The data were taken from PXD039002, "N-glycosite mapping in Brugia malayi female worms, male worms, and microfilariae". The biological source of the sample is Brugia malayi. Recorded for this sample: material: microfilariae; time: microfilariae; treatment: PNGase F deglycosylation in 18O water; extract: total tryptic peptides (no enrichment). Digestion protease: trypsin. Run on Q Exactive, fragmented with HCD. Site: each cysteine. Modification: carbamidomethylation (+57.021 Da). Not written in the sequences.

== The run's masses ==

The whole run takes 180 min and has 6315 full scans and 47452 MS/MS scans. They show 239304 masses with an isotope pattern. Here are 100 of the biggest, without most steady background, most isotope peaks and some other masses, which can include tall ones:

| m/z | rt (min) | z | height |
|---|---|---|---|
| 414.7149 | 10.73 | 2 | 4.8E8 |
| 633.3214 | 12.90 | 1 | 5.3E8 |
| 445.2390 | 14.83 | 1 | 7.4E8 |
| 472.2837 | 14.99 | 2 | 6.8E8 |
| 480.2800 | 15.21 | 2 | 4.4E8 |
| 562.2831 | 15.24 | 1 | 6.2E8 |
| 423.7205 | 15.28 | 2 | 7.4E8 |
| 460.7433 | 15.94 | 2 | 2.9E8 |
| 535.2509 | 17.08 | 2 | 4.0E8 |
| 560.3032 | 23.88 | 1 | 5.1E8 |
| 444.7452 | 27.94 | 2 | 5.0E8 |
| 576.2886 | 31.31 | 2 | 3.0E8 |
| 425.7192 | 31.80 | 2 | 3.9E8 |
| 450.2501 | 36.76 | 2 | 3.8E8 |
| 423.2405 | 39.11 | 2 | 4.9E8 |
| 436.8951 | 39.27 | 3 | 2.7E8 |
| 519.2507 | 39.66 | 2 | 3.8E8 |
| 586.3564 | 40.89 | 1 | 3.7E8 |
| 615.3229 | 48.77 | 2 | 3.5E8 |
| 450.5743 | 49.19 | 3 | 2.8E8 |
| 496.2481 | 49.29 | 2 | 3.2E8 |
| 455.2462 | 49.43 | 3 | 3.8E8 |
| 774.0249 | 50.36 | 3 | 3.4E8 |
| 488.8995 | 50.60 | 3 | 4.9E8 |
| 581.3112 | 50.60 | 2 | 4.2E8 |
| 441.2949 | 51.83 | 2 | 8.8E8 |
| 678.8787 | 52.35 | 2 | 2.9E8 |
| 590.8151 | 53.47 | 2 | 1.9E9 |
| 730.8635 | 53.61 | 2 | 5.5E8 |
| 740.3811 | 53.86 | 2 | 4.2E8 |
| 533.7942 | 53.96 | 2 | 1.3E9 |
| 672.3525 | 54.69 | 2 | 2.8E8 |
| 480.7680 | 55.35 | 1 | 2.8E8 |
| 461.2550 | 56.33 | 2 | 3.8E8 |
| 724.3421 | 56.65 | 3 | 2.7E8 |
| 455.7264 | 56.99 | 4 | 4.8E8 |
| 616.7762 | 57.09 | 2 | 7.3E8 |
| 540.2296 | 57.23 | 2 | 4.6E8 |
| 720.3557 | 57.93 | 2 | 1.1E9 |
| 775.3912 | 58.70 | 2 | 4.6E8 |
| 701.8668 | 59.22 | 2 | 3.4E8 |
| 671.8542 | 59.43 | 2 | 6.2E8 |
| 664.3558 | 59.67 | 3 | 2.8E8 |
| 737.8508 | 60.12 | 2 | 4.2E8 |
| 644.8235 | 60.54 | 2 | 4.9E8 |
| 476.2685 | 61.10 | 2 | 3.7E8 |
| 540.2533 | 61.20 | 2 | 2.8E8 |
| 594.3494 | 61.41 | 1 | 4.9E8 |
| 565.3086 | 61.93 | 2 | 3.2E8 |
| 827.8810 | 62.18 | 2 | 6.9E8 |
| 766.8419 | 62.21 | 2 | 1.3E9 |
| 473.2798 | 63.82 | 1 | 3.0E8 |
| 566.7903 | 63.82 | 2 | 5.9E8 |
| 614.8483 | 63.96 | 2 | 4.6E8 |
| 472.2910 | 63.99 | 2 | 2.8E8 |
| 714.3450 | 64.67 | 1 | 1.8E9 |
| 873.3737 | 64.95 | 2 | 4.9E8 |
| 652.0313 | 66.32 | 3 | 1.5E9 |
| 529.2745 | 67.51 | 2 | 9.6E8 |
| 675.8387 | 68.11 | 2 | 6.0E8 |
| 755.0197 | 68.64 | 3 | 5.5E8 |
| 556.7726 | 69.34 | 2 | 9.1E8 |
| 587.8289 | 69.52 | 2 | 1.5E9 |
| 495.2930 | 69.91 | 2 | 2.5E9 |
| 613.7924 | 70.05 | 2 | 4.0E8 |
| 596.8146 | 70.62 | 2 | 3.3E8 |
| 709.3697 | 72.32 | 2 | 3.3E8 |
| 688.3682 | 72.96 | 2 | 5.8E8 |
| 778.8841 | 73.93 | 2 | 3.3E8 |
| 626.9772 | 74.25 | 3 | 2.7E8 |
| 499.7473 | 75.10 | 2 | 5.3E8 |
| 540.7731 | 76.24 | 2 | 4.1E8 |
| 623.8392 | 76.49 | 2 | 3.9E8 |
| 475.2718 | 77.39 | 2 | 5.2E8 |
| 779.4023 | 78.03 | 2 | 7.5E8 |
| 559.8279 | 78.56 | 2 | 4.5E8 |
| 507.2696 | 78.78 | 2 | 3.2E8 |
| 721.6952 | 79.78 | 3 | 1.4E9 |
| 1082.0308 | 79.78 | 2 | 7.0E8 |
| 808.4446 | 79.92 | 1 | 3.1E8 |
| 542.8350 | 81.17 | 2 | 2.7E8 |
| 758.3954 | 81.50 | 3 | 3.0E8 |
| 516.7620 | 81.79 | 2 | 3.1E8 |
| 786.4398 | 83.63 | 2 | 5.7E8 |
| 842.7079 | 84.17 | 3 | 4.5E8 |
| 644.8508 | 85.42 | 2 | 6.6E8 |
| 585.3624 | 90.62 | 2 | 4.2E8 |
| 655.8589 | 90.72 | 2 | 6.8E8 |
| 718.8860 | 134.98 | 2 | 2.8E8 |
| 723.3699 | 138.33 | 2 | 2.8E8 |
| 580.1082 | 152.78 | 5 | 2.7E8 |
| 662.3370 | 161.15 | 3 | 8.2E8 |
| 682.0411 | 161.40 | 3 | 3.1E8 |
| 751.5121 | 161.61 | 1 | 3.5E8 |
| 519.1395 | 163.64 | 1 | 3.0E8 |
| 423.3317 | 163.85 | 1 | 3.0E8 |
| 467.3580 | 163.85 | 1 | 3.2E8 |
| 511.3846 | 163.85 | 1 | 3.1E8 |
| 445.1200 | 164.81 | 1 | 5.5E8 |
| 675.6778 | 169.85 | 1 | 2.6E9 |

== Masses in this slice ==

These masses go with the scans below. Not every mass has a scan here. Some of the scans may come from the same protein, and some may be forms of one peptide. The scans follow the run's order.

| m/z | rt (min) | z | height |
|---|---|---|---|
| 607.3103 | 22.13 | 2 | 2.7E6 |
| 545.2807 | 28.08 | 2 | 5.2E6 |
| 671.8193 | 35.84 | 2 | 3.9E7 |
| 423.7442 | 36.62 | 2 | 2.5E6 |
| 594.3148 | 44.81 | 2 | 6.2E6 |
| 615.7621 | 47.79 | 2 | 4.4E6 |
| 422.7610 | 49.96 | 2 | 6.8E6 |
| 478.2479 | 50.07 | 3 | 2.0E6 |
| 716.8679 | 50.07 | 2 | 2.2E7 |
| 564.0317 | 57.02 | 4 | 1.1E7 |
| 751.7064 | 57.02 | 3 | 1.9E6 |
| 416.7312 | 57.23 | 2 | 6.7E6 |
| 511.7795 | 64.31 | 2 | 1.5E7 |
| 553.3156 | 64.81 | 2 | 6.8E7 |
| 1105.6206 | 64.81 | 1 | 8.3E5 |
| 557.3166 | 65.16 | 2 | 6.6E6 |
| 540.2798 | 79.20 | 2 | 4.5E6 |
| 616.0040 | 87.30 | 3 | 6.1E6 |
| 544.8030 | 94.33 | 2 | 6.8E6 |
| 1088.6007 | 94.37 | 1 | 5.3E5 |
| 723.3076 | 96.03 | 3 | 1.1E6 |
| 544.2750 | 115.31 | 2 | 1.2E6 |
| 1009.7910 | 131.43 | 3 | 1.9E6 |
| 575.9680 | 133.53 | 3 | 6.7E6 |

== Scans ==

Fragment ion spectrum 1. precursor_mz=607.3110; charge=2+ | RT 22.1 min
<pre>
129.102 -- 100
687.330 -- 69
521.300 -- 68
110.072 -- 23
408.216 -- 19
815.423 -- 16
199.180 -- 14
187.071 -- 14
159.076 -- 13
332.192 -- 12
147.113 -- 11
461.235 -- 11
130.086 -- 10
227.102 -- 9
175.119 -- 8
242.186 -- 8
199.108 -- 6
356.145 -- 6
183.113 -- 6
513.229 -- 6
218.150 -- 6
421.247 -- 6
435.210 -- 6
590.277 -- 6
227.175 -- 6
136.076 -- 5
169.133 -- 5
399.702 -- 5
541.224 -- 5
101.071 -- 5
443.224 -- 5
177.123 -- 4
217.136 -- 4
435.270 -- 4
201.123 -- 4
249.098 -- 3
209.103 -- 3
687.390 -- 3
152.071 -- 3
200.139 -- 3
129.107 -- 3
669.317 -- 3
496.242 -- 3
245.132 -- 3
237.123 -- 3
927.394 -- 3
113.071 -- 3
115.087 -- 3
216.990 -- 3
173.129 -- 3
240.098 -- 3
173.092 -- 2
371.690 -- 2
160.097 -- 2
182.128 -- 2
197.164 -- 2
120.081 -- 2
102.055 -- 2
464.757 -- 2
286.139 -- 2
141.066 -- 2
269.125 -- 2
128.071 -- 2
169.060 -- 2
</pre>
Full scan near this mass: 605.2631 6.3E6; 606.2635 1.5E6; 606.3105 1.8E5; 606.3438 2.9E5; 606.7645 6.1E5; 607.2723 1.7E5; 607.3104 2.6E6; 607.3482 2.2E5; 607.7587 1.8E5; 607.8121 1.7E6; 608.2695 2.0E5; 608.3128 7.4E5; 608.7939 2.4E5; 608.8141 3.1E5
Fragment matches: nothing assigned
Likeliest peptide: none found

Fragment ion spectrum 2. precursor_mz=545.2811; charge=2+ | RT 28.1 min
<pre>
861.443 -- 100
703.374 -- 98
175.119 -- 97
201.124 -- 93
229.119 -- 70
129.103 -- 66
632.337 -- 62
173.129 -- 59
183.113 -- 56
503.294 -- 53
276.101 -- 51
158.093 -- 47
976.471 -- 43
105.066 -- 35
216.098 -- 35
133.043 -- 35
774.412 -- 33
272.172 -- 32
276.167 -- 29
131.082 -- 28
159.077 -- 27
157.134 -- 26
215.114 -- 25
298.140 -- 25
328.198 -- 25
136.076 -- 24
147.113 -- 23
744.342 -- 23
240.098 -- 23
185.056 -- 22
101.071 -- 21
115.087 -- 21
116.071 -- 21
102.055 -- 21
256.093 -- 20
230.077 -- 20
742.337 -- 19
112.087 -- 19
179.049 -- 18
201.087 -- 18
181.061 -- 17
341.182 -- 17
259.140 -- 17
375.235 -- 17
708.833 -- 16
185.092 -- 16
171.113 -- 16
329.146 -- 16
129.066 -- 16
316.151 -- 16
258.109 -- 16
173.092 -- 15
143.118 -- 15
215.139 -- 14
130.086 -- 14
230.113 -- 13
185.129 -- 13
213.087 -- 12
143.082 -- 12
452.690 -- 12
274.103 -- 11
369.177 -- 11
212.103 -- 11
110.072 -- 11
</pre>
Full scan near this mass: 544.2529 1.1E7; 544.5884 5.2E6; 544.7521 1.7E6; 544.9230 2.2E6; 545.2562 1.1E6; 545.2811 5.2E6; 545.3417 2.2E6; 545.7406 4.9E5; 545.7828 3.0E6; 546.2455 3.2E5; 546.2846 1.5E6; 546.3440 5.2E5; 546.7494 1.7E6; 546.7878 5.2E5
Fragment matches: y(1) = 175.119; y(2) = 276.167; y(3) = 375.235; y(4) = 503.294; y(5) = 632.337; y(6) = 703.374; y(7) = 774.412; y(8) = 861.443; y(9) = 976.471; b(2) = 229.119; b(3) = 316.151; y(1)-NH3 = 158.093; y(2)-NH3 = 259.140; b(3)-H2O = 298.140; b(4)-H2O = 369.177; a(2) = 201.124; int(AA-CO) = 115.087; int(SA-CO) = 131.082; int(AA) = 143.082; int(SA) = 159.077; int(AE-CO) = 173.092; int(AE) = 201.087; int(SAA-H2O) = 212.103; int(SAA) = 230.113; int(EQ-H2O) = 240.098; int(DSA-H2O) = 256.093; int(EQ) = 258.109; int(DSA) = 274.103; int(AEQ) = 329.146; imm Q = 101.071; imm E = 102.055; imm R-NH3 = 112.087
Likeliest peptide: LDSAAEQVTR
Confidence: confident, 99%
From: V-type proton ATPase subunit C (bma-vha-11, A0A0K0IZV8)

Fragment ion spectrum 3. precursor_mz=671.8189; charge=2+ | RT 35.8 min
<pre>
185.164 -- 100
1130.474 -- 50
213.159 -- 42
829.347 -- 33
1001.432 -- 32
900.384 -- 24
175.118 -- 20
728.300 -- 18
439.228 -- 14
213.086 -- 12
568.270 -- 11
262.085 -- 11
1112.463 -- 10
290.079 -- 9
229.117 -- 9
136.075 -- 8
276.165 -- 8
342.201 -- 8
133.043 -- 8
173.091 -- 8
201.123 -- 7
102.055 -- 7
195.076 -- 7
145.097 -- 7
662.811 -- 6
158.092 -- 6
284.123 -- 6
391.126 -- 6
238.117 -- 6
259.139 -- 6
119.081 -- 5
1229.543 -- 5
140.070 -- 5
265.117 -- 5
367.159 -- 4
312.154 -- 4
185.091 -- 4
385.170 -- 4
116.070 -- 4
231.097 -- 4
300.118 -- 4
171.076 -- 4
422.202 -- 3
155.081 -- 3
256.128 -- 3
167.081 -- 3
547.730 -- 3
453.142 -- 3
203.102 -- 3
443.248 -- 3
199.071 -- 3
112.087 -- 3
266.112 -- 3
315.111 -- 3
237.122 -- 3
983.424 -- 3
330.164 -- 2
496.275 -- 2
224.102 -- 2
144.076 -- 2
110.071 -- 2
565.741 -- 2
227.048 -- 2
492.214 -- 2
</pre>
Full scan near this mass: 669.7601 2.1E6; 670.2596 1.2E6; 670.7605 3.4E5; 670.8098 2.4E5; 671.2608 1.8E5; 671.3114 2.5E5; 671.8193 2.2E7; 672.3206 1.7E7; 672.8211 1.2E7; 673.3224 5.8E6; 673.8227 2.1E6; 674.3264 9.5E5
Fragment matches: y(1) = 175.118; y(2) = 276.165; y(3) = 439.228; y(4) = 568.270; y(5) = 728.300; y(6) = 829.347; y(7) = 900.384; y(8) = 1001.432; y(9) = 1130.474; y(9)^2 = 565.741; y(10) = 1229.543; b(2) = 213.159; b(3) = 342.201; b(4) = 443.248; y(1)-NH3 = 158.092; y(2)-NH3 = 259.139; y(3)-NH3 = 422.202; y(8)-H2O = 983.424; y(8)-H2O^2 = 492.214; y(9)-H2O = 1112.463; b(5)-H2O = 496.275; a(2) = 185.164; p-H2O^2 = 662.811; int(TA-CO) = 145.097; int(TA-H2O) = 155.081; int(TA) = 173.091; int(VE-CO) = 201.123; int(ET-CO) = 203.102; int(ET-H2O) = 213.086; int(VE) = 229.117; int(ET) = 231.097; int(YT-CO) = 237.122; int(TC) = 262.085; int(YT) = 265.117; int(CE) = 290.079; int(VET-H2O) = 312.154; int(VET) = 330.164; int(TCE) = 391.126; int(CEY) = 453.142; imm E = 102.055; imm R-NH3 = 112.087; imm C(cam) = 133.043; imm Y = 136.075
Likeliest peptide: IVETATCEYTR
Confidence: confident, 99%
From: C6 domain-containing protein (Bm17992, A0A4E9EWA4)

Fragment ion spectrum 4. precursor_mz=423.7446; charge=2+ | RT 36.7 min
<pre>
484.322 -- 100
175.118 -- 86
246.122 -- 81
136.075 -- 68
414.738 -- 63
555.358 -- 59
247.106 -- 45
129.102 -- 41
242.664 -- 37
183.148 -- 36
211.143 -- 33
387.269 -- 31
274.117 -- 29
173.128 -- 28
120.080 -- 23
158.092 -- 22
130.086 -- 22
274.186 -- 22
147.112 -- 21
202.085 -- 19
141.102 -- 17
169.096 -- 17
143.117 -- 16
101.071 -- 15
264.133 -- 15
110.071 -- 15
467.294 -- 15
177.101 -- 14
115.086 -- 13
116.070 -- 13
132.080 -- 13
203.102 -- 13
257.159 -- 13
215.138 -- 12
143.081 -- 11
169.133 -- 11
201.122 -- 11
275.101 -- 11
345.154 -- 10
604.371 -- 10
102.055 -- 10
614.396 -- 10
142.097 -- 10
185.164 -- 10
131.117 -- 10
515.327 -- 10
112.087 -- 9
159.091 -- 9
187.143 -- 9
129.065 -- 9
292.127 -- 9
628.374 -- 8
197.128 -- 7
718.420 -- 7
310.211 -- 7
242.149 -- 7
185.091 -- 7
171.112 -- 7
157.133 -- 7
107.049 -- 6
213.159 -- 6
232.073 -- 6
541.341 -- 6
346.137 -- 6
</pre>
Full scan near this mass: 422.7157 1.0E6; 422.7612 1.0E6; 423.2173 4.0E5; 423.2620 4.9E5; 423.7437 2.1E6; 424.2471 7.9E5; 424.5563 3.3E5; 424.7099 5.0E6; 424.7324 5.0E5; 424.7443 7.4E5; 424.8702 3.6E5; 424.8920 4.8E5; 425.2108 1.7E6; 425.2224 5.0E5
Fragment matches: y(1) = 175.118; y(2) = 274.186; y(3) = 387.269; y(4) = 484.322; y(4)^2 = 242.664; y(5) = 555.358; y(6) = 718.420; b(2) = 292.127; y(1)-NH3 = 158.092; y(2)-NH3 = 257.159; y(4)-NH3 = 467.294; b(2)-H2O = 274.117; b(2)-NH3 = 275.101; b(3)-H2O = 345.154; b(3)-NH3 = 346.137; a(1) = 101.071; a(2) = 264.133; p-H2O^2 = 414.738; int(AP-CO) = 141.102; int(AP) = 169.096; int(PL-CO) = 183.148; int(LV-CO) = 185.164; int(PL) = 211.143; int(LV) = 213.159; int(PLV) = 310.211; imm R-NH3 = 112.087; imm Y = 136.075
Likeliest peptide: QYAPLVR
Confidence: confident, 99%
From: V-type proton ATPase subunit C (bma-vha-11, A0A0K0IZV8)

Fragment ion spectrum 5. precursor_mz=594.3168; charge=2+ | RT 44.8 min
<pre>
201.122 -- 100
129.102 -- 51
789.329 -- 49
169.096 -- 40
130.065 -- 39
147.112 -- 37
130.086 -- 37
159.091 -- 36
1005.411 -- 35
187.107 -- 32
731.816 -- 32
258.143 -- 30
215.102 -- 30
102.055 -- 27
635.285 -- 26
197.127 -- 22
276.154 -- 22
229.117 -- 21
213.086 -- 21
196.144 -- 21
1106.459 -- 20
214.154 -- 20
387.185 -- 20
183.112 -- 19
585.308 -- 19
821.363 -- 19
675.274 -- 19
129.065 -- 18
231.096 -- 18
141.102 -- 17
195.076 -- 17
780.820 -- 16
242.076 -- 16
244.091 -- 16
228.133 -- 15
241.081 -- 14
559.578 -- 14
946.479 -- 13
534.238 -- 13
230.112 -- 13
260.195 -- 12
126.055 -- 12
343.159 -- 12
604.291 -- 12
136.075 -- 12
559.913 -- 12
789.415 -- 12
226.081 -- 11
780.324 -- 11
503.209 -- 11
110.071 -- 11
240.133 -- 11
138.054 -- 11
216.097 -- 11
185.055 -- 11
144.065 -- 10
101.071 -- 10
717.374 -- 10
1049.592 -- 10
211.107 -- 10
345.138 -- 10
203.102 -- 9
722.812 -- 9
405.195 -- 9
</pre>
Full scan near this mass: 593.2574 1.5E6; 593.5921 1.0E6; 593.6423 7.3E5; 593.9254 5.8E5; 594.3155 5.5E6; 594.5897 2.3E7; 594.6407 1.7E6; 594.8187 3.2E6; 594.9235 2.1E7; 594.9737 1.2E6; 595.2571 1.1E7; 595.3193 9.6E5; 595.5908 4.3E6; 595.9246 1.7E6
Fragment matches: y(1) = 147.112; y(2) = 260.195; y(5) = 604.291; y(6) = 717.374; y(8) = 946.479; y(1)-H2O = 129.102; y(1)-NH3 = 130.086; a(1) = 101.071; a(2) = 214.154; p-H2O^2 = 585.308
Likeliest peptide: QITQIDNDLK
Confidence: probable, 90%
From: V-type proton ATPase subunit C (bma-vha-11, A0A0K0IZV8)

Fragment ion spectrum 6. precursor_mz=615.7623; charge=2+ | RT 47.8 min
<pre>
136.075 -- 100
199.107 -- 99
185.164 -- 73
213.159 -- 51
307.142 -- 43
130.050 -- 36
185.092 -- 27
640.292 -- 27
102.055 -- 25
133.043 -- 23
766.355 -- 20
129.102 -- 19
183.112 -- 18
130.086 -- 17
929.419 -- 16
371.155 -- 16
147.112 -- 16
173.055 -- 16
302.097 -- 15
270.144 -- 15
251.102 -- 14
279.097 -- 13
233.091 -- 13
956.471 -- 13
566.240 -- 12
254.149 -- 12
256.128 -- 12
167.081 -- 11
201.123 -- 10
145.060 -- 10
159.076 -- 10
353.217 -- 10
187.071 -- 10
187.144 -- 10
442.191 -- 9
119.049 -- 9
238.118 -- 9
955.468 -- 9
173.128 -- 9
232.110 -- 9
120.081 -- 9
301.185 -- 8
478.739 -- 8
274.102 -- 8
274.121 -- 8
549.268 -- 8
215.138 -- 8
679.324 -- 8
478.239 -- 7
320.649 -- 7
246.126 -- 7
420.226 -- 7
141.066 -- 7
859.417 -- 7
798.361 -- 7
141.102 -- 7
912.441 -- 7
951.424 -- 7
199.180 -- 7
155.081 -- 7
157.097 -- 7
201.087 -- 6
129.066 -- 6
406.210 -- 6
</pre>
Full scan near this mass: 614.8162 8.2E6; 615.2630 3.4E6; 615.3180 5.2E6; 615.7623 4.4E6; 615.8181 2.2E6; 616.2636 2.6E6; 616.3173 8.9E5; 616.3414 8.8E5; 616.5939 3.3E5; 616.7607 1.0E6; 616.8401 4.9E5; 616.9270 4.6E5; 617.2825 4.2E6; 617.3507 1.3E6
Fragment matches: y(1) = 147.112; y(2) = 307.142; y(3) = 406.210; y(4) = 566.240; y(5) = 679.324; y(6) = 766.355; y(7) = 929.419; b(2) = 173.055; b(3) = 302.097; y(1)-H2O = 129.102; y(1)-NH3 = 130.086; a(2) = 145.060; a(3) = 274.102; imm E = 102.055; imm C(cam) = 133.043; imm Y = 136.075
Likeliest peptide: DGEYSLCVCK
Confidence: confident, 99%
From: Bm6998 (bma-cisd-3.2, A0A0H5S308)

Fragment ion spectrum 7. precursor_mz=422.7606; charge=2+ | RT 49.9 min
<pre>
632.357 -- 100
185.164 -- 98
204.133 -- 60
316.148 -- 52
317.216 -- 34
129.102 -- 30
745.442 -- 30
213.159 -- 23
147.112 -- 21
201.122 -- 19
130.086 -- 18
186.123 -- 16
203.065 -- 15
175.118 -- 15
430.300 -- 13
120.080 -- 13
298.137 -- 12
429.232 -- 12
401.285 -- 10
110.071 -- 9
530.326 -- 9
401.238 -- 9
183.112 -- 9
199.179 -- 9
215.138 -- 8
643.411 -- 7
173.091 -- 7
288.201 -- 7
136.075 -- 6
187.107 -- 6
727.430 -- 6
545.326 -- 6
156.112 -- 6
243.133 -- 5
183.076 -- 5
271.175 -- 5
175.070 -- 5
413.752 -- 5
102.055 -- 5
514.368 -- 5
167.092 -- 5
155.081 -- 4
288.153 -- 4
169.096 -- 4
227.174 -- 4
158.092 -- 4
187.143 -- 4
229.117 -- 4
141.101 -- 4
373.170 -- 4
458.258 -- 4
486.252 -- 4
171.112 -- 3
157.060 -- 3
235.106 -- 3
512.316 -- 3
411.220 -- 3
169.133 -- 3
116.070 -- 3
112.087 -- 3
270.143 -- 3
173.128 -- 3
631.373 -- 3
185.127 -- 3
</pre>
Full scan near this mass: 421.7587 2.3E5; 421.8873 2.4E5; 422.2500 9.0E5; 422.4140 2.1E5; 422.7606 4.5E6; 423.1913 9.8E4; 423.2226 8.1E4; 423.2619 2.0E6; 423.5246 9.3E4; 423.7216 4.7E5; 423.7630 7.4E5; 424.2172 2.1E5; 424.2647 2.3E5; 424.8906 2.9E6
Fragment matches: y(1) = 147.112; y(2) = 204.133; y(3) = 317.216; y(4) = 430.300; y(5) = 545.326; y(6) = 632.357; y(7) = 745.442; b(2) = 213.159; y(1)-H2O = 129.102; y(1)-NH3 = 130.086; y(2)-H2O = 186.123; y(2)-NH3 = 187.107; y(7)-H2O = 727.430; a(2) = 185.164; p-H2O^2 = 413.752; int(IG) = 171.112; int(LS-CO) = 173.128; int(SD-CO) = 175.070; int(LS-H2O) = 183.112; int(II-CO) = 199.179; int(LS) = 201.122; int(SD) = 203.065; int(II) = 227.174; int(DI) = 229.117; int(LSD-H2O) = 298.137; int(LSD) = 316.148; int(LSDI) = 429.232
Likeliest peptide: VLSDIIGK
Confidence: confident, 99%
From: V-type proton ATPase subunit C (bma-vha-11, A0A0K0IZV8)

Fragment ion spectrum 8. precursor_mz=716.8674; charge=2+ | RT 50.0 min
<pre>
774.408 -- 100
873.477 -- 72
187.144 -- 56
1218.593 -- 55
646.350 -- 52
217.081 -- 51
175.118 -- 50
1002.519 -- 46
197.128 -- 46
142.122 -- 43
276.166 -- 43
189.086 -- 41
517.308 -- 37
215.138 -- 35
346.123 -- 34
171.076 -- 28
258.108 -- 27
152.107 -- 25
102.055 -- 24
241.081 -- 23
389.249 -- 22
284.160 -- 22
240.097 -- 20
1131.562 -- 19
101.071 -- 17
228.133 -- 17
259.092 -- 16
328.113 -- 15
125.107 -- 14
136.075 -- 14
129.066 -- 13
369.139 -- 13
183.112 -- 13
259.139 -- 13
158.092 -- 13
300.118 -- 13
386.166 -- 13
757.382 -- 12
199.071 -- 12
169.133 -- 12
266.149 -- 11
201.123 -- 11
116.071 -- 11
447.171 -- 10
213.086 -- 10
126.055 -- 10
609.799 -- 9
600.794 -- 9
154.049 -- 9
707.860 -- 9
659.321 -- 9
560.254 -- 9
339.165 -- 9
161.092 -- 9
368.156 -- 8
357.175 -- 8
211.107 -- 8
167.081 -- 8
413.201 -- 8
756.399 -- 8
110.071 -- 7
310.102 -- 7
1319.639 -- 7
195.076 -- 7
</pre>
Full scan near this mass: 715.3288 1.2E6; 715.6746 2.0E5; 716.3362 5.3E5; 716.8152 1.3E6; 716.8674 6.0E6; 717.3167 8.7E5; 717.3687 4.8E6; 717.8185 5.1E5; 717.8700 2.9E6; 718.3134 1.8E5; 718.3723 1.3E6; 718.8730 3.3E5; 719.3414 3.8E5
Fragment matches: y(1) = 175.118; y(2) = 276.166; y(3) = 389.249; y(4) = 517.308; y(5) = 646.350; y(6) = 774.408; y(7) = 873.477; y(8) = 1002.519; y(9) = 1131.562; y(10) = 1218.593; y(10)^2 = 609.799; y(11) = 1319.639; b(2) = 215.138; b(5) = 560.254; b(6) = 659.321; y(1)-NH3 = 158.092; y(2)-NH3 = 259.139; y(6)-H2O = 756.399; y(6)-NH3 = 757.382; y(10)-H2O^2 = 600.794; b(2)-H2O = 197.128; b(3)-H2O = 284.160; b(4)-H2O = 413.201; a(2) = 187.144; p-H2O^2 = 707.860; int(TS-CO) = 161.092; int(TS-H2O) = 171.076; int(TS) = 189.086; int(SE-H2O) = 199.071; int(SE) = 217.081; int(VQ) = 228.133; int(QE-H2O) = 240.097; int(EE-H2O) = 241.081; int(QE) = 258.108; int(EE) = 259.092; int(SEE-H2O) = 328.113; int(EVQ-H2O) = 339.165; int(SEE) = 346.123; int(EVQ) = 357.175; int(QEQ-H2O) = 368.156; int(QEQ) = 386.166; int(TSEE) = 447.171; imm Q = 101.071; imm E = 102.055
Likeliest peptide: LTSEEVQEQITR
Confidence: confident, 99%
From: Small ribosomal subunit protein uS15 (bma-rps-13, A0A0J9XQX2)

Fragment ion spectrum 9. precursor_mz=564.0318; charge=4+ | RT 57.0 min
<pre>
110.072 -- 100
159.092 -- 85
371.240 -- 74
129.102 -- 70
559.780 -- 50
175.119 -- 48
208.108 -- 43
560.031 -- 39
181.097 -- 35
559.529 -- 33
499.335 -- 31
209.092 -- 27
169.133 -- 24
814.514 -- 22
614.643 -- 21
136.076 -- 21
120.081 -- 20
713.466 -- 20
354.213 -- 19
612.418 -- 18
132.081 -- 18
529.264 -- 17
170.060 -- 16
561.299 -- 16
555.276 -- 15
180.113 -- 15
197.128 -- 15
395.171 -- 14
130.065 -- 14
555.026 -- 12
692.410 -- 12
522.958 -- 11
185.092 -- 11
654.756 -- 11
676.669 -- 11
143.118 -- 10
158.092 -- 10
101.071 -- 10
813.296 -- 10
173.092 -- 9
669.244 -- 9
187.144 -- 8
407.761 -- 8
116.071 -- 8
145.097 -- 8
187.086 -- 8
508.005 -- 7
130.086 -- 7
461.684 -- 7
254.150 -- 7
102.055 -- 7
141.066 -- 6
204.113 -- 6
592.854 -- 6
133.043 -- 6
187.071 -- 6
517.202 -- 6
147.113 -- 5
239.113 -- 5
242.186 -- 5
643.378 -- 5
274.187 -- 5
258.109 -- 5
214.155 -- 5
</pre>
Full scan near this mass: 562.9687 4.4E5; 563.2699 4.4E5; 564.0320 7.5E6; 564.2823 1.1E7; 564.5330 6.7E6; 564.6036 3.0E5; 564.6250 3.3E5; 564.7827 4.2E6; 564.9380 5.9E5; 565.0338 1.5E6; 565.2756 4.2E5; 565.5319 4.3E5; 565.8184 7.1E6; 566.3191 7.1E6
Fragment matches: y(1) = 175.119; y(2) = 274.187; y(3) = 371.240; y(4) = 499.335; y(5) = 612.418; y(6) = 713.466; y(7) = 814.514; y(7)^2 = 407.761; y(11)^2 = 592.854; y(12)^2 = 643.378; y(15)^3 = 522.958; y(16)^3 = 561.299; y(17)^3 = 614.643; y(18)^3 = 676.669; y(1)-NH3 = 158.092; y(3)-NH3 = 354.213; b(2)-H2O = 208.108; b(2)-NH3 = 209.092; b(3)-NH3 = 395.171; b(5)-H2O = 669.244; b(7)-H2O = 813.296; b(12)-H2O^2 = 654.756; a(1) = 101.071; p-H2O^4 = 559.529; p-NH3^4 = 559.780; int(TA-CO) = 145.097; int(PV-CO) = 169.133; int(TA) = 173.092; int(EG) = 187.071; int(PV) = 197.128; int(HT) = 239.113; int(LK) = 242.186; int(AEG) = 258.109; imm E = 102.055; imm H = 110.072; imm C(cam) = 133.043; imm W = 159.092; p-NH3^4 13C = 560.031
Likeliest peptide: QPWCDGSHTAEGITTLKPVR
Confidence: confident, 99%
From: Bm6998 (bma-cisd-3.2, A0A0H5S308)

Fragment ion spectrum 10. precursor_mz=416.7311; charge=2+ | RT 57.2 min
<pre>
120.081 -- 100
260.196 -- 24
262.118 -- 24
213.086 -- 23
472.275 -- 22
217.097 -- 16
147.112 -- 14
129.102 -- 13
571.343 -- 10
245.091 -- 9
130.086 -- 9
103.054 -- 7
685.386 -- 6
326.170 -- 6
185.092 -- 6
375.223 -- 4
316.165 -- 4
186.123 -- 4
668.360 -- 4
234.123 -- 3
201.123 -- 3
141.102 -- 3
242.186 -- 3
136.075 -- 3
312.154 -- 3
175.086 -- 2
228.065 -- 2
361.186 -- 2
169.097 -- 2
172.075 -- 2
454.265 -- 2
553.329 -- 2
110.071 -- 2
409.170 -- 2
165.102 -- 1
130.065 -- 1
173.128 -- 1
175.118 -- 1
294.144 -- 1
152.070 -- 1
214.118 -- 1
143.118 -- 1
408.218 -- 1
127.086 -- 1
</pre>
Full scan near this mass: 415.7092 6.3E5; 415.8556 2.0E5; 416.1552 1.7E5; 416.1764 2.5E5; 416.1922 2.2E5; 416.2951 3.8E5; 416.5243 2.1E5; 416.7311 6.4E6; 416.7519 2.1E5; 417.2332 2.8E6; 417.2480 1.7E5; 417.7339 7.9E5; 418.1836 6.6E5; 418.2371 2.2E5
Fragment matches: y(1) = 147.112; y(2) = 260.196; y(3) = 375.223; y(4) = 472.275; y(5) = 571.343; y(6) = 685.386; b(2) = 262.118; b(3) = 361.186; y(1)-H2O = 129.102; y(1)-NH3 = 130.086; y(2)-H2O = 242.186; y(4)-H2O = 454.265; y(5)-H2O = 553.329; y(6)-NH3 = 668.360; b(2)-NH3 = 245.091; a(2) = 234.123; p-NH3^2 = 408.218; int(PD-CO) = 185.092; int(NV-CO) = 186.123; int(PD) = 213.086; int(NV) = 214.118; int(VPD) = 312.154; int(PDL) = 326.170; imm F = 120.081
Likeliest peptide: FNVPDLK
Confidence: confident, 99%
From: V-type proton ATPase subunit C (bma-vha-11, A0A0K0IZV8)

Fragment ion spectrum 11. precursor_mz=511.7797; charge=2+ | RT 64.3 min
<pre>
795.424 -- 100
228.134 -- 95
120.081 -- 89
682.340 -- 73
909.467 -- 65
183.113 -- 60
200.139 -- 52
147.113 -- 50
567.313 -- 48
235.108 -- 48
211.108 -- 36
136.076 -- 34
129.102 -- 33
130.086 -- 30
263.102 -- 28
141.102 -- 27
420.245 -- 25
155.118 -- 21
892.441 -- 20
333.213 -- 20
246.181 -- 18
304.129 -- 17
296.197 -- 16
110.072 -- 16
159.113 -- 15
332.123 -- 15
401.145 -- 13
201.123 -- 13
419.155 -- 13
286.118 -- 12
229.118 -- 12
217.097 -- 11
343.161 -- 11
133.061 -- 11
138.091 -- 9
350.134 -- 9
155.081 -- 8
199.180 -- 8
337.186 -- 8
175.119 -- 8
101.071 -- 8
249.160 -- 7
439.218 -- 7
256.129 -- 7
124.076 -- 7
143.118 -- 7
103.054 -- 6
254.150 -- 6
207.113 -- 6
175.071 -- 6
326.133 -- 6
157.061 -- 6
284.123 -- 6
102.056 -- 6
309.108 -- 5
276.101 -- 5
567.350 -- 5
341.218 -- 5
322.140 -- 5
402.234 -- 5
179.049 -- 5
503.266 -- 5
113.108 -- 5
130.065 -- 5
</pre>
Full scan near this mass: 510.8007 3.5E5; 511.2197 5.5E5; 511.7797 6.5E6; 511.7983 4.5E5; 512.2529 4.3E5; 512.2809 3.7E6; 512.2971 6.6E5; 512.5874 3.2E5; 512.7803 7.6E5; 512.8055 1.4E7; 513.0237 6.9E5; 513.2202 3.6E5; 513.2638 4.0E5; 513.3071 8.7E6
Fragment matches: y(1) = 147.113; y(2) = 246.181; y(3) = 333.213; y(4) = 420.245; y(5) = 567.313; y(6) = 682.340; y(7) = 795.424; y(8) = 909.467; b(2) = 228.134; b(3) = 341.218; y(1)-H2O = 129.102; y(1)-NH3 = 130.086; y(4)-H2O = 402.234; y(8)-NH3 = 892.441; b(2)-NH3 = 211.108; b(4)-NH3 = 439.218; a(2) = 200.139; p-NH3^2 = 503.266; int(SS-H2O) = 157.061; int(SS) = 175.071; int(ID-CO) = 201.123; int(FS-CO) = 207.113; int(FS-H2O) = 217.097; int(ID) = 229.118; int(FS) = 235.108; int(DF) = 263.102; int(FSS-H2O) = 304.129; int(FSS) = 322.140; int(DFS-H2O) = 332.123; int(NID) = 343.161; int(DFS) = 350.134; imm F = 120.081
Likeliest peptide: INIDFSSVK
Confidence: confident, 99%
From: V-type proton ATPase subunit C (bma-vha-11, A0A0K0IZV8)

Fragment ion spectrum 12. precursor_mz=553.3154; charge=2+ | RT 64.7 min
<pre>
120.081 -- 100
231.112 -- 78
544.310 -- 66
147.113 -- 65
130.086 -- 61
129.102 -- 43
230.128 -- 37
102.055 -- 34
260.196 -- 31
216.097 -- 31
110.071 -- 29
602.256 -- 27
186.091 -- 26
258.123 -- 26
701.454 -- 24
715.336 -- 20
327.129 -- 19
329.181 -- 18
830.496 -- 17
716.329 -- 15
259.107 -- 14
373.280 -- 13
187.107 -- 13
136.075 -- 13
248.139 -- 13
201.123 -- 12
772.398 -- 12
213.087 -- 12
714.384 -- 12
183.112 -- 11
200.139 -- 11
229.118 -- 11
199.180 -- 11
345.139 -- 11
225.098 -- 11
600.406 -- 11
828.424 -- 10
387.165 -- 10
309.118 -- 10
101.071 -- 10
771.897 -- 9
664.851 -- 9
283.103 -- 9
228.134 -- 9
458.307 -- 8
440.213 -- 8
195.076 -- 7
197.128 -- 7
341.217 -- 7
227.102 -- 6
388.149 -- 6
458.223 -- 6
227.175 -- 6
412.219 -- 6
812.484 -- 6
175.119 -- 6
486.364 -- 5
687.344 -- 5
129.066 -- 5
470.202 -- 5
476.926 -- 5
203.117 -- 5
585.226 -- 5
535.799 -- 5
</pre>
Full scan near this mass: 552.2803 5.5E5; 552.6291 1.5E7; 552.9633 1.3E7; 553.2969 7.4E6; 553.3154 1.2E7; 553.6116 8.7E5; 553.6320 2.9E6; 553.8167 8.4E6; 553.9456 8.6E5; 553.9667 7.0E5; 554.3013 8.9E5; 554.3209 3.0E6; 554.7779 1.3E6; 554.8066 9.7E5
Fragment matches: y(1) = 147.113; y(2) = 260.196; y(3) = 373.280; y(4) = 486.364; y(5) = 600.406; y(6) = 701.454; y(7) = 830.496; y(1)-H2O = 129.102; y(1)-NH3 = 130.086; y(7)-H2O = 812.484; b(2)-H2O = 258.123; b(2)-NH3 = 259.107; b(3)-H2O = 387.165; b(3)-NH3 = 388.149; b(5)-H2O = 602.256; b(6)-H2O = 715.336; b(6)-NH3 = 716.329; b(7)-H2O = 828.424; a(1) = 101.071; a(2) = 248.139; p-H2O^2 = 544.310; int(LI-CO) = 199.180; int(NL-CO) = 200.139; int(TN) = 216.097; int(LI) = 227.175; int(NL) = 228.134; int(ETN-H2O) = 327.129; int(TNL) = 329.181; int(NLI) = 341.217; int(ETN) = 345.139; int(ETNL) = 458.223; imm E = 102.055; imm F = 120.081
Likeliest peptide: QFETNLIIK
Confidence: confident, 99%
From: C6 domain-containing protein (Bm17992, A0A4E9EWA4)

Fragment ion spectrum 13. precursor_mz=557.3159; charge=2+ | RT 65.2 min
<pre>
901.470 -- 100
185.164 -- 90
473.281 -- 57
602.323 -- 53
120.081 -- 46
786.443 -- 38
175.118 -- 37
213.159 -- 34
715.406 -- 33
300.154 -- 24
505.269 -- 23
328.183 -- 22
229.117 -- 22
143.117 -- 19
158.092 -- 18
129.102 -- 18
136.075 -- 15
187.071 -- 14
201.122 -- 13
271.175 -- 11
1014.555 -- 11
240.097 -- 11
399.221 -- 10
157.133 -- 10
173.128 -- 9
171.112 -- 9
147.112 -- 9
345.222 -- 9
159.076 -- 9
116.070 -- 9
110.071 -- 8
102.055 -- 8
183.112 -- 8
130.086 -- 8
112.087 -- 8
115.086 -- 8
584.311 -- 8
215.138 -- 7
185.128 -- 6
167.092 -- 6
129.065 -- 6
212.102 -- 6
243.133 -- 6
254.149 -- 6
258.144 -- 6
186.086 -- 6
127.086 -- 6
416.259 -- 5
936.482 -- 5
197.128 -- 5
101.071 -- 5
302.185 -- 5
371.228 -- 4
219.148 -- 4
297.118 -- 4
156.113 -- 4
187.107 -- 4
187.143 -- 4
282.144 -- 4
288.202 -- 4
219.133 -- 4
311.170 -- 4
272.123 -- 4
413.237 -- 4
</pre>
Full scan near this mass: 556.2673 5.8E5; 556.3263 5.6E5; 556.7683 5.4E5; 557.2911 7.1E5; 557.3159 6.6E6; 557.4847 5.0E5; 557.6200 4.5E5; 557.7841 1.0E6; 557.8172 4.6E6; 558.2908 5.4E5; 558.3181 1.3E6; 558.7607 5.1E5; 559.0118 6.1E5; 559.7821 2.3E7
Fragment matches: y(1) = 175.118; y(2) = 288.202; y(3) = 345.222; y(4) = 416.259; y(5) = 473.281; y(6) = 602.323; y(7) = 715.406; y(8) = 786.443; y(9) = 901.470; y(10) = 1014.555; b(2) = 213.159; b(3) = 328.183; b(4) = 399.221; y(1)-NH3 = 158.092; y(2)-NH3 = 271.175; y(6)-H2O = 584.311; a(2) = 185.164; a(4) = 371.228; int(GA-CO) = 101.071; int(GA) = 129.065; int(GL-CO) = 143.117; int(AL-CO) = 157.133; int(DA-CO) = 159.076; int(GL) = 171.112; int(AL) = 185.128; int(GAG) = 186.086; int(DA) = 187.071; int(LD-CO) = 201.122; int(LE-CO) = 215.138; int(LD) = 229.117; int(LE) = 243.133; int(LDA) = 300.154; int(LDAL) = 413.237; imm E = 102.055; imm R-NH3 = 112.087
Likeliest peptide: VLDALEGAGLR
Confidence: confident, 99%
From: BMA-NLP-14 (Bma-nlp-14, A0A0K0J8B8)

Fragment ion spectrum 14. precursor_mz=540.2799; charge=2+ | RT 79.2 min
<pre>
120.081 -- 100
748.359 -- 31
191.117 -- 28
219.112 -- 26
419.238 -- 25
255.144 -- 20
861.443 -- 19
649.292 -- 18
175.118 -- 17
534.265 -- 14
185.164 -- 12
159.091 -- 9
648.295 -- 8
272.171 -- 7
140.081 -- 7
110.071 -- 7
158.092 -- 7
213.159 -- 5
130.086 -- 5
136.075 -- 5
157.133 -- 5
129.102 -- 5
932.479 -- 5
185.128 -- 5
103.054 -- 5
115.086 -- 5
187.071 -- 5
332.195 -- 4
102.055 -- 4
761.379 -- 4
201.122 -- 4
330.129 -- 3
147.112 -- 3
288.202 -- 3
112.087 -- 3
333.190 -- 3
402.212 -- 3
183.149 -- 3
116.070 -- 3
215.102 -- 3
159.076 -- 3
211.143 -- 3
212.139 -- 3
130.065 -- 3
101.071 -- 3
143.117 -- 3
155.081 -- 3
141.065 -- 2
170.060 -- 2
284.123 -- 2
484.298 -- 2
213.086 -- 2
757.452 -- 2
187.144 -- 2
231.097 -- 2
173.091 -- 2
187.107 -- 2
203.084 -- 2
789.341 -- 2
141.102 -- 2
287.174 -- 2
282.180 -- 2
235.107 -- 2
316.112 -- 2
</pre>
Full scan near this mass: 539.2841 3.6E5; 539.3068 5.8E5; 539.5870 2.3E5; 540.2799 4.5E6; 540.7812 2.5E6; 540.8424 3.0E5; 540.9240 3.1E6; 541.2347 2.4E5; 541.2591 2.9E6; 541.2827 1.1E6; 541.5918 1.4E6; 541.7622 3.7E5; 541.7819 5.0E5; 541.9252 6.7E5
Fragment matches: y(1) = 175.118; y(2) = 272.171; y(3) = 419.238; y(4) = 534.265; y(5) = 649.292; y(6) = 748.359; y(7) = 861.443; y(8) = 932.479; b(2) = 219.112; b(3) = 332.195; y(1)-NH3 = 158.092; y(2)-NH3 = 255.144; y(3)-NH3 = 402.212; a(2) = 191.117; int(AI-CO) = 157.133; int(AI) = 185.128; int(IV-CO) = 185.164; int(VD-CO) = 187.107; int(IV) = 213.159; int(VD) = 215.102; int(VDD) = 330.129; imm R-NH3 = 112.087; imm F = 120.081
Likeliest peptide: FAIVDDFPR
Confidence: confident, 99%
From: cDNA sequence BC018371, putative (Bma-acs-16, A0A4E9FZH1)

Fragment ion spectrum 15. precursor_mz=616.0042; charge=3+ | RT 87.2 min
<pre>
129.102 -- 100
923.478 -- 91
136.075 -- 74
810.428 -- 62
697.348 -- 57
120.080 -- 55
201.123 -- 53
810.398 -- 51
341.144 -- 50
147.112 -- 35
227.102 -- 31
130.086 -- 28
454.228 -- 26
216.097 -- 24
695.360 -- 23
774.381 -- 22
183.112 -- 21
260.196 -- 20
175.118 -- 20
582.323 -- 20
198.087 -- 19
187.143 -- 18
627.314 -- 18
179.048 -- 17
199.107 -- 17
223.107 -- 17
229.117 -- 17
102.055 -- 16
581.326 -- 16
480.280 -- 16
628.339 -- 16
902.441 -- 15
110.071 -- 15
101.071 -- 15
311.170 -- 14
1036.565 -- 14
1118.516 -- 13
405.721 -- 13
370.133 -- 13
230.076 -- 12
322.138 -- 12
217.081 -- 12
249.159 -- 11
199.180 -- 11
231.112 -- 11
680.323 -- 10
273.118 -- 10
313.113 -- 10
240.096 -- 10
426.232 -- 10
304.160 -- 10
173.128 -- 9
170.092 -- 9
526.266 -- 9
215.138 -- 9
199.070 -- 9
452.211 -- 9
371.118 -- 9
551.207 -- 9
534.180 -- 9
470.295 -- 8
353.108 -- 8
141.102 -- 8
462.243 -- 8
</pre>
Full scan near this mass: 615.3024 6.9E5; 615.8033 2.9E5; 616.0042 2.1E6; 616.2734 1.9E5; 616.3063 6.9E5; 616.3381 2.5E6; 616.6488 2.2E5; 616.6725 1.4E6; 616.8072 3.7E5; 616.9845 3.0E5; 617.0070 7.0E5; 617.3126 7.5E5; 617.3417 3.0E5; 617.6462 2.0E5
Fragment matches: y(1) = 147.112; y(2) = 260.196; y(4) = 480.280; y(5) = 581.326; y(7) = 810.398; y(8) = 923.478; y(8)^2 = 462.243; y(9) = 1036.565; b(2) = 229.117; b(6) = 697.348; b(7) = 810.428; b(7)^2 = 405.721; y(1)-H2O = 129.102; y(1)-NH3 = 130.086; b(6)-NH3 = 680.323; a(2) = 201.123; int(NT-H2O) = 198.087; int(PE-CO) = 199.107; int(NT) = 216.097; int(PE) = 227.102; int(DN) = 230.076; int(NTG) = 273.118; int(TGY) = 322.138; int(PEN) = 341.144; int(PENL) = 454.228; imm E = 102.055; imm Y = 136.075
Likeliest peptide: DLKPENLLIDNTGYIK
Confidence: confident, 99%
From: cAMP-dependent protein kinase catalytic subunit (Bma-kin-1, A0A4E9FJ30)

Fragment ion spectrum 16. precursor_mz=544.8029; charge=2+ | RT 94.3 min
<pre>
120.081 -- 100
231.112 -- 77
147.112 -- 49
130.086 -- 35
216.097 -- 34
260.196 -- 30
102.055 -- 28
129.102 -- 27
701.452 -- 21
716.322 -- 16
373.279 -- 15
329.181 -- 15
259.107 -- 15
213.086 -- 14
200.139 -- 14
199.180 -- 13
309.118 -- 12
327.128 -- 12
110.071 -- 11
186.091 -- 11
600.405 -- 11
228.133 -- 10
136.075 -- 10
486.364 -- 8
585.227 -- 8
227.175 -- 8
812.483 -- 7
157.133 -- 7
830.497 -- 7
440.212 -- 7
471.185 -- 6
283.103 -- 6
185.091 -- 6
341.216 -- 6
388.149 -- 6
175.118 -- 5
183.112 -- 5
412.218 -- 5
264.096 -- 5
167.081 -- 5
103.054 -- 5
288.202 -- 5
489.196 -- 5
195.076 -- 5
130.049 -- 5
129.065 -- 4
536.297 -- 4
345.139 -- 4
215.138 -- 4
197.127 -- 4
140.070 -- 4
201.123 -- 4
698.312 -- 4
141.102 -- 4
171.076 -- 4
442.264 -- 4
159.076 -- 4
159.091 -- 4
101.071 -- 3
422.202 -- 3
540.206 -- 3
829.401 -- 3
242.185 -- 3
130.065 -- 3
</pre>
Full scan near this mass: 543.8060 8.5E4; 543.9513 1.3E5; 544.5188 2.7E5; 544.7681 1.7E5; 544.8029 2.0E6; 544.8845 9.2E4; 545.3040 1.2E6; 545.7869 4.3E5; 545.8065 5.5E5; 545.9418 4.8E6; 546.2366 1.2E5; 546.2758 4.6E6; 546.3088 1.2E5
Compared with scan 12, the neutral mass is about 17.02 Da lighter. Shared peaks include scan 12's y(1), y(2), y(3), y(4), y(5), y(6) and y(7).
Fragment matches: y(1) = 147.112; y(2) = 260.196; y(3) = 373.279; y(4) = 486.364; y(5) = 600.405; y(6) = 701.452; y(7) = 830.497; b(2) = 259.107; b(3) = 388.149; b(4) = 489.196; b(6) = 716.322; b(7) = 829.401; y(1)-H2O = 129.102; y(1)-NH3 = 130.086; y(2)-H2O = 242.185; y(7)-H2O = 812.483; b(4)-H2O = 471.185; b(5)-H2O = 585.227; b(6)-H2O = 698.312; a(2) = 231.112; int(LI-CO) = 199.180; int(NL-CO) = 200.139; int(TN) = 216.097; int(LI) = 227.175; int(NL) = 228.133; int(ETN-H2O) = 327.128; int(TNL) = 329.181; int(NLI) = 341.216; int(ETN) = 345.139; int(TNLI) = 442.264; imm Q = 101.071; imm E = 102.055; imm F = 120.081
Likeliest peptide: [-17.0265]-QFETNLIIK
Confidence: confident, 99%
From: C6 domain-containing protein (Bm17992, A0A4E9EWA4)

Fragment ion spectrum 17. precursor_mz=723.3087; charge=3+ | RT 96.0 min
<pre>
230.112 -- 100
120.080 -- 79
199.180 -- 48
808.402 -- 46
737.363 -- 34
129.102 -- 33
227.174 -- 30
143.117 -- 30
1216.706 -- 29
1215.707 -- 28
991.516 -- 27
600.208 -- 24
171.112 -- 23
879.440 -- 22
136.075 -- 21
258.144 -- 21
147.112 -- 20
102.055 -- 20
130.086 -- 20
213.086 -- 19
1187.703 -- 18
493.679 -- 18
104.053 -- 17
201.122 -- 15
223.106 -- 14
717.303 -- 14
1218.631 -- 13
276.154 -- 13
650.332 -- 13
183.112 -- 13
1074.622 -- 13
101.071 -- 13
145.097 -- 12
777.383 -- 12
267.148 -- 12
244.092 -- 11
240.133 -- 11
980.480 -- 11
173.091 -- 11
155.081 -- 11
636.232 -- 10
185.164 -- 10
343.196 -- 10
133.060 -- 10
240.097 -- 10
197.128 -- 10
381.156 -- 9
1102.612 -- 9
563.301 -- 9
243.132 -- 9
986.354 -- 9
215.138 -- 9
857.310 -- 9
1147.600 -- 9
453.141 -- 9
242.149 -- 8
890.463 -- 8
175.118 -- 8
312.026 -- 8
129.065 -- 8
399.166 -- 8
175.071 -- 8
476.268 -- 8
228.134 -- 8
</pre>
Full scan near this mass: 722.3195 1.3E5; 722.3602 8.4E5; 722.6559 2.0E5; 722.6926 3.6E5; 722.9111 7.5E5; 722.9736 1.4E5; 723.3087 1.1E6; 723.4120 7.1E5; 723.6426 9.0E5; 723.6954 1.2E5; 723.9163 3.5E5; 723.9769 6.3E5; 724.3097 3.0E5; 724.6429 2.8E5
Fragment matches: nothing assigned
Likeliest peptide: no reliable match

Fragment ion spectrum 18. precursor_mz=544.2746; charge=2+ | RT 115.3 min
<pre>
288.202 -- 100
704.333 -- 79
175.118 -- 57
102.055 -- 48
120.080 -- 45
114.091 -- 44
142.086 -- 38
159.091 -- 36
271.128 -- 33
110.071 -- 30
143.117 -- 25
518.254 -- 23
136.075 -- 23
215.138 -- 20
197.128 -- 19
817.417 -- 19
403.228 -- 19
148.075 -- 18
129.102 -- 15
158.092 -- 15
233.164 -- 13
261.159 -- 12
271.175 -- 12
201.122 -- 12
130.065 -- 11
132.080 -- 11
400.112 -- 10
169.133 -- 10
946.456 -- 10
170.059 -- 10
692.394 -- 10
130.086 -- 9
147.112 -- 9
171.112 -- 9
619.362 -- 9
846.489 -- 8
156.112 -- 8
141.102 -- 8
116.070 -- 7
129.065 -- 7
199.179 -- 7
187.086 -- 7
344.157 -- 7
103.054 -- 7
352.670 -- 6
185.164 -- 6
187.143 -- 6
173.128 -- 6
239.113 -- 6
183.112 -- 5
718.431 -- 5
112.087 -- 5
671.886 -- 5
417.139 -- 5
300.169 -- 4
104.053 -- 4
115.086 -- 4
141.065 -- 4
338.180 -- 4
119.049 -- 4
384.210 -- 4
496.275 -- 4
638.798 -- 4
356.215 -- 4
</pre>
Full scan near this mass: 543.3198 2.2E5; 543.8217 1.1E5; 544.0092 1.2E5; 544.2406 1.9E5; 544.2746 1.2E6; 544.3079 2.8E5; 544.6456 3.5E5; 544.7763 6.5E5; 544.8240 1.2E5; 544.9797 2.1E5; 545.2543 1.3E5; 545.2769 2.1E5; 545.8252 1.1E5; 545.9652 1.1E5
Fragment matches: y(1) = 175.118; y(2) = 288.202; y(3) = 403.228; y(4) = 518.254; y(5) = 704.333; y(5)^2 = 352.670; y(6) = 817.417; y(7) = 946.456; b(1) = 142.086; b(2) = 271.128; b(3) = 384.210; y(1)-NH3 = 158.092; y(2)-NH3 = 271.175; y(5)-NH3^2 = 344.157; a(1) = 114.091; a(3) = 356.215; int(IW) = 300.169; int(WDD) = 417.139; imm E = 102.055; imm R-NH3 = 112.087; imm W = 159.091
Likeliest peptide: [+42.0106]-VEIWDDLR
Confidence: confident, 99%
From: Golgi SNAP receptor complex member 1 (Bma-gos-28, A0A4E9F2X5)

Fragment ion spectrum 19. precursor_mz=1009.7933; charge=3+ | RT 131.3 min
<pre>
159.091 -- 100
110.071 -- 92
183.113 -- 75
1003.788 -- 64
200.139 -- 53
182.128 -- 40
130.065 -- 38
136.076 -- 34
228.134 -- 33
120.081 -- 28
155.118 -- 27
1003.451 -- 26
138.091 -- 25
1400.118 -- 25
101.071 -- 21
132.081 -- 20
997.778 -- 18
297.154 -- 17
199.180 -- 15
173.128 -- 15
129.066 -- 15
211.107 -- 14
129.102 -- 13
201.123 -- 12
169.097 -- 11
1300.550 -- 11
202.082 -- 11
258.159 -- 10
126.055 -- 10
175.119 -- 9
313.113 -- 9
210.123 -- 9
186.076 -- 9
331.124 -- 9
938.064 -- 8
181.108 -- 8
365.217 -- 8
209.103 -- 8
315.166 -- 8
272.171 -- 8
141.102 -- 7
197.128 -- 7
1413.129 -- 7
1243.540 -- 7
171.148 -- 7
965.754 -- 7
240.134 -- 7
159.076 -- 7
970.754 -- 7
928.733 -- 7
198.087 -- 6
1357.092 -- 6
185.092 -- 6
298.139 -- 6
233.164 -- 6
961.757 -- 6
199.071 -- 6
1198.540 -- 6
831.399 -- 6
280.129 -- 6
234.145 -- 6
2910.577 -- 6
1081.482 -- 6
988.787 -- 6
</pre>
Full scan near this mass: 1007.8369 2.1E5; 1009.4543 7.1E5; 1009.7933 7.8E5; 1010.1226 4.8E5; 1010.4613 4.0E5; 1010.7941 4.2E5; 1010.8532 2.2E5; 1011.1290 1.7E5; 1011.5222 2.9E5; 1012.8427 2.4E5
Fragment matches: nothing assigned
Likeliest peptide: unassigned

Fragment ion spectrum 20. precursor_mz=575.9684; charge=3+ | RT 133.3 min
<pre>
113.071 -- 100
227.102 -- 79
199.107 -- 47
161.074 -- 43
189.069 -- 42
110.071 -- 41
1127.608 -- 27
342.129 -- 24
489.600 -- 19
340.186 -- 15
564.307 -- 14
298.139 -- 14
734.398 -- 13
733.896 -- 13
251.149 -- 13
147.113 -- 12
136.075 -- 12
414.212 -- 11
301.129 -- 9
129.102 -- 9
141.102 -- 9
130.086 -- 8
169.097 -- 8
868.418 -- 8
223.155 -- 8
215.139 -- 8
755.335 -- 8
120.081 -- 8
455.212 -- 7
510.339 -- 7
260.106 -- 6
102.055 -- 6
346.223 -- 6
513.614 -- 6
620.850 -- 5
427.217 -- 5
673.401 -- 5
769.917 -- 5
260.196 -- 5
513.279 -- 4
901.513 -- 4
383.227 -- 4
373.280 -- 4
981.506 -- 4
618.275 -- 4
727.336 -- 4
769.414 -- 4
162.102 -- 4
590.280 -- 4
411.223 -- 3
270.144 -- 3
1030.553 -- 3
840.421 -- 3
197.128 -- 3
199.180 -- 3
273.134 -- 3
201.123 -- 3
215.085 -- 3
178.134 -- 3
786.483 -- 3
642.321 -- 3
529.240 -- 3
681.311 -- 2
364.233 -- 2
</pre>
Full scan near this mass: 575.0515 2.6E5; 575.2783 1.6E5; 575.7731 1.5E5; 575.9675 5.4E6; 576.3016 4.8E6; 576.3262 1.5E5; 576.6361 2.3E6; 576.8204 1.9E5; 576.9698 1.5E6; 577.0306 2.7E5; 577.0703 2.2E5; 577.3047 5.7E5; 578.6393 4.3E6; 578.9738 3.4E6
Fragment matches: y(1) = 147.113; y(2) = 260.196; y(3) = 373.280; y(4) = 510.339; y(5) = 673.401; y(6) = 786.483; y(7) = 901.513; y(8) = 1030.553; y(9) = 1127.608; y(9)^2 = 564.307; y(10)^2 = 620.850; y(12)^2 = 733.896; y(12)^3 = 489.600; y(13)^2 = 769.414; y(13)^3 = 513.279; b(2) = 189.069; b(3) = 260.106; y(1)-H2O = 129.102; y(1)-NH3 = 130.086; a(2) = 161.074; int(APE) = 298.139; int(PEI) = 340.186; int(PED) = 342.129; int(HLI) = 364.233; int(APEI) = 411.223; int(LYH) = 414.212; int(IPED) = 455.212; int(DLYH) = 529.240; int(PEDLY) = 618.275; int(PEIPED) = 681.311; int(PEDLYH) = 755.335; imm E = 102.055; imm H = 110.071; imm Y = 136.075; y(13)^3 13C = 513.614; y(12)^2 13C = 734.398; y(13)^2 13C = 769.917
Likeliest peptide: GMAPEIPEDLYHLIK
Confidence: confident, 99%
From: Small ribosomal subunit protein uS15 (bma-rps-13, A0A0J9XQX2)

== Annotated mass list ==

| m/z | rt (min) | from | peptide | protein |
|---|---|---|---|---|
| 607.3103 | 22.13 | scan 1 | unassigned | - |
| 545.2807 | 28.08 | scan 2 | LDSAAEQVTR | bma-vha-11 |
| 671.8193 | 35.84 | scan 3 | IVETATCEYTR | C6 domain-containing protein (A0A4E9EWA4) |
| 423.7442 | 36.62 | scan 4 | QYAPLVR | bma-vha-11 |
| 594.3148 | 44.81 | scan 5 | QITQIDNDLK | bma-vha-11 |
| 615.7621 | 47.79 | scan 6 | DGEYSLCVCK | bma-cisd-3.2 |
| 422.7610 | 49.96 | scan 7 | VLSDIIGK | bma-vha-11 |
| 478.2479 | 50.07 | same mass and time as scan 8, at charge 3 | LTSEEVQEQITR | bma-rps-13 |
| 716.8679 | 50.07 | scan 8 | LTSEEVQEQITR | bma-rps-13 |
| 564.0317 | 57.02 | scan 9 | QPWCDGSHTAEGITTLKPVR | bma-cisd-3.2 |
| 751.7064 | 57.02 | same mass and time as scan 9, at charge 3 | QPWCDGSHTAEGITTLKPVR | bma-cisd-3.2 |
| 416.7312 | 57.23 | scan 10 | FNVPDLK | bma-vha-11 |
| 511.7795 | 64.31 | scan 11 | INIDFSSVK | bma-vha-11 |
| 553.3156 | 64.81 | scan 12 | QFETNLIIK | C6 domain-containing protein (A0A4E9EWA4) |
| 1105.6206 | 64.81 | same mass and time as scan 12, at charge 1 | QFETNLIIK | C6 domain-containing protein (A0A4E9EWA4) |
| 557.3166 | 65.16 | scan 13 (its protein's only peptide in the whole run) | VLDALEGAGLR | Bma-nlp-14 (rests on one peptide) |
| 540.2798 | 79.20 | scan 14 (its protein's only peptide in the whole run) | FAIVDDFPR | Bma-acs-16 (rests on one peptide) |
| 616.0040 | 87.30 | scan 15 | DLKPENLLIDNTGYIK | Bma-kin-1 |
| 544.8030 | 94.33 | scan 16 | [-17.0265]-QFETNLIIK | C6 domain-containing protein (A0A4E9EWA4) |
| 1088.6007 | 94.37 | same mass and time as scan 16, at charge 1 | [-17.0265]-QFETNLIIK | C6 domain-containing protein (A0A4E9EWA4) |
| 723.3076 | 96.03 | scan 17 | unassigned | - |
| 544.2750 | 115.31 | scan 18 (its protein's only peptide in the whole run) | [+42.0106]-VEIWDDLR | Bma-gos-28 (rests on one peptide) |
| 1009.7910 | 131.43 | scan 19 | unassigned | - |
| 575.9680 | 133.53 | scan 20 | GMAPEIPEDLYHLIK | bma-rps-13 |

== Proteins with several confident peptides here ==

- Scans 2, 4, 5, 7, 10 and 11: 6 peptides of V-type proton ATPase subunit C (bma-vha-11, A0A0K0IZV8). These scans cover residues 94-100, 117-126, 176-193, 331-337 and 431-439 of its 440 residues.
- Scans 3, 12 and 16: 2 peptides of C6 domain-containing protein (Bm17992, A0A4E9EWA4). These scans cover residues 36-44 and 126-136 of its 136 residues.
- Scans 6 and 9: 2 peptides of Bm6998 (bma-cisd-3.2, A0A0H5S308). These scans cover residues 88-107 and 113-122 of its 175 residues.
- Scans 8 and 20: 2 peptides of Small ribosomal subunit protein uS15 (bma-rps-13, A0A0J9XQX2). These scans cover residues 28-39 and 79-93 of its 151 residues.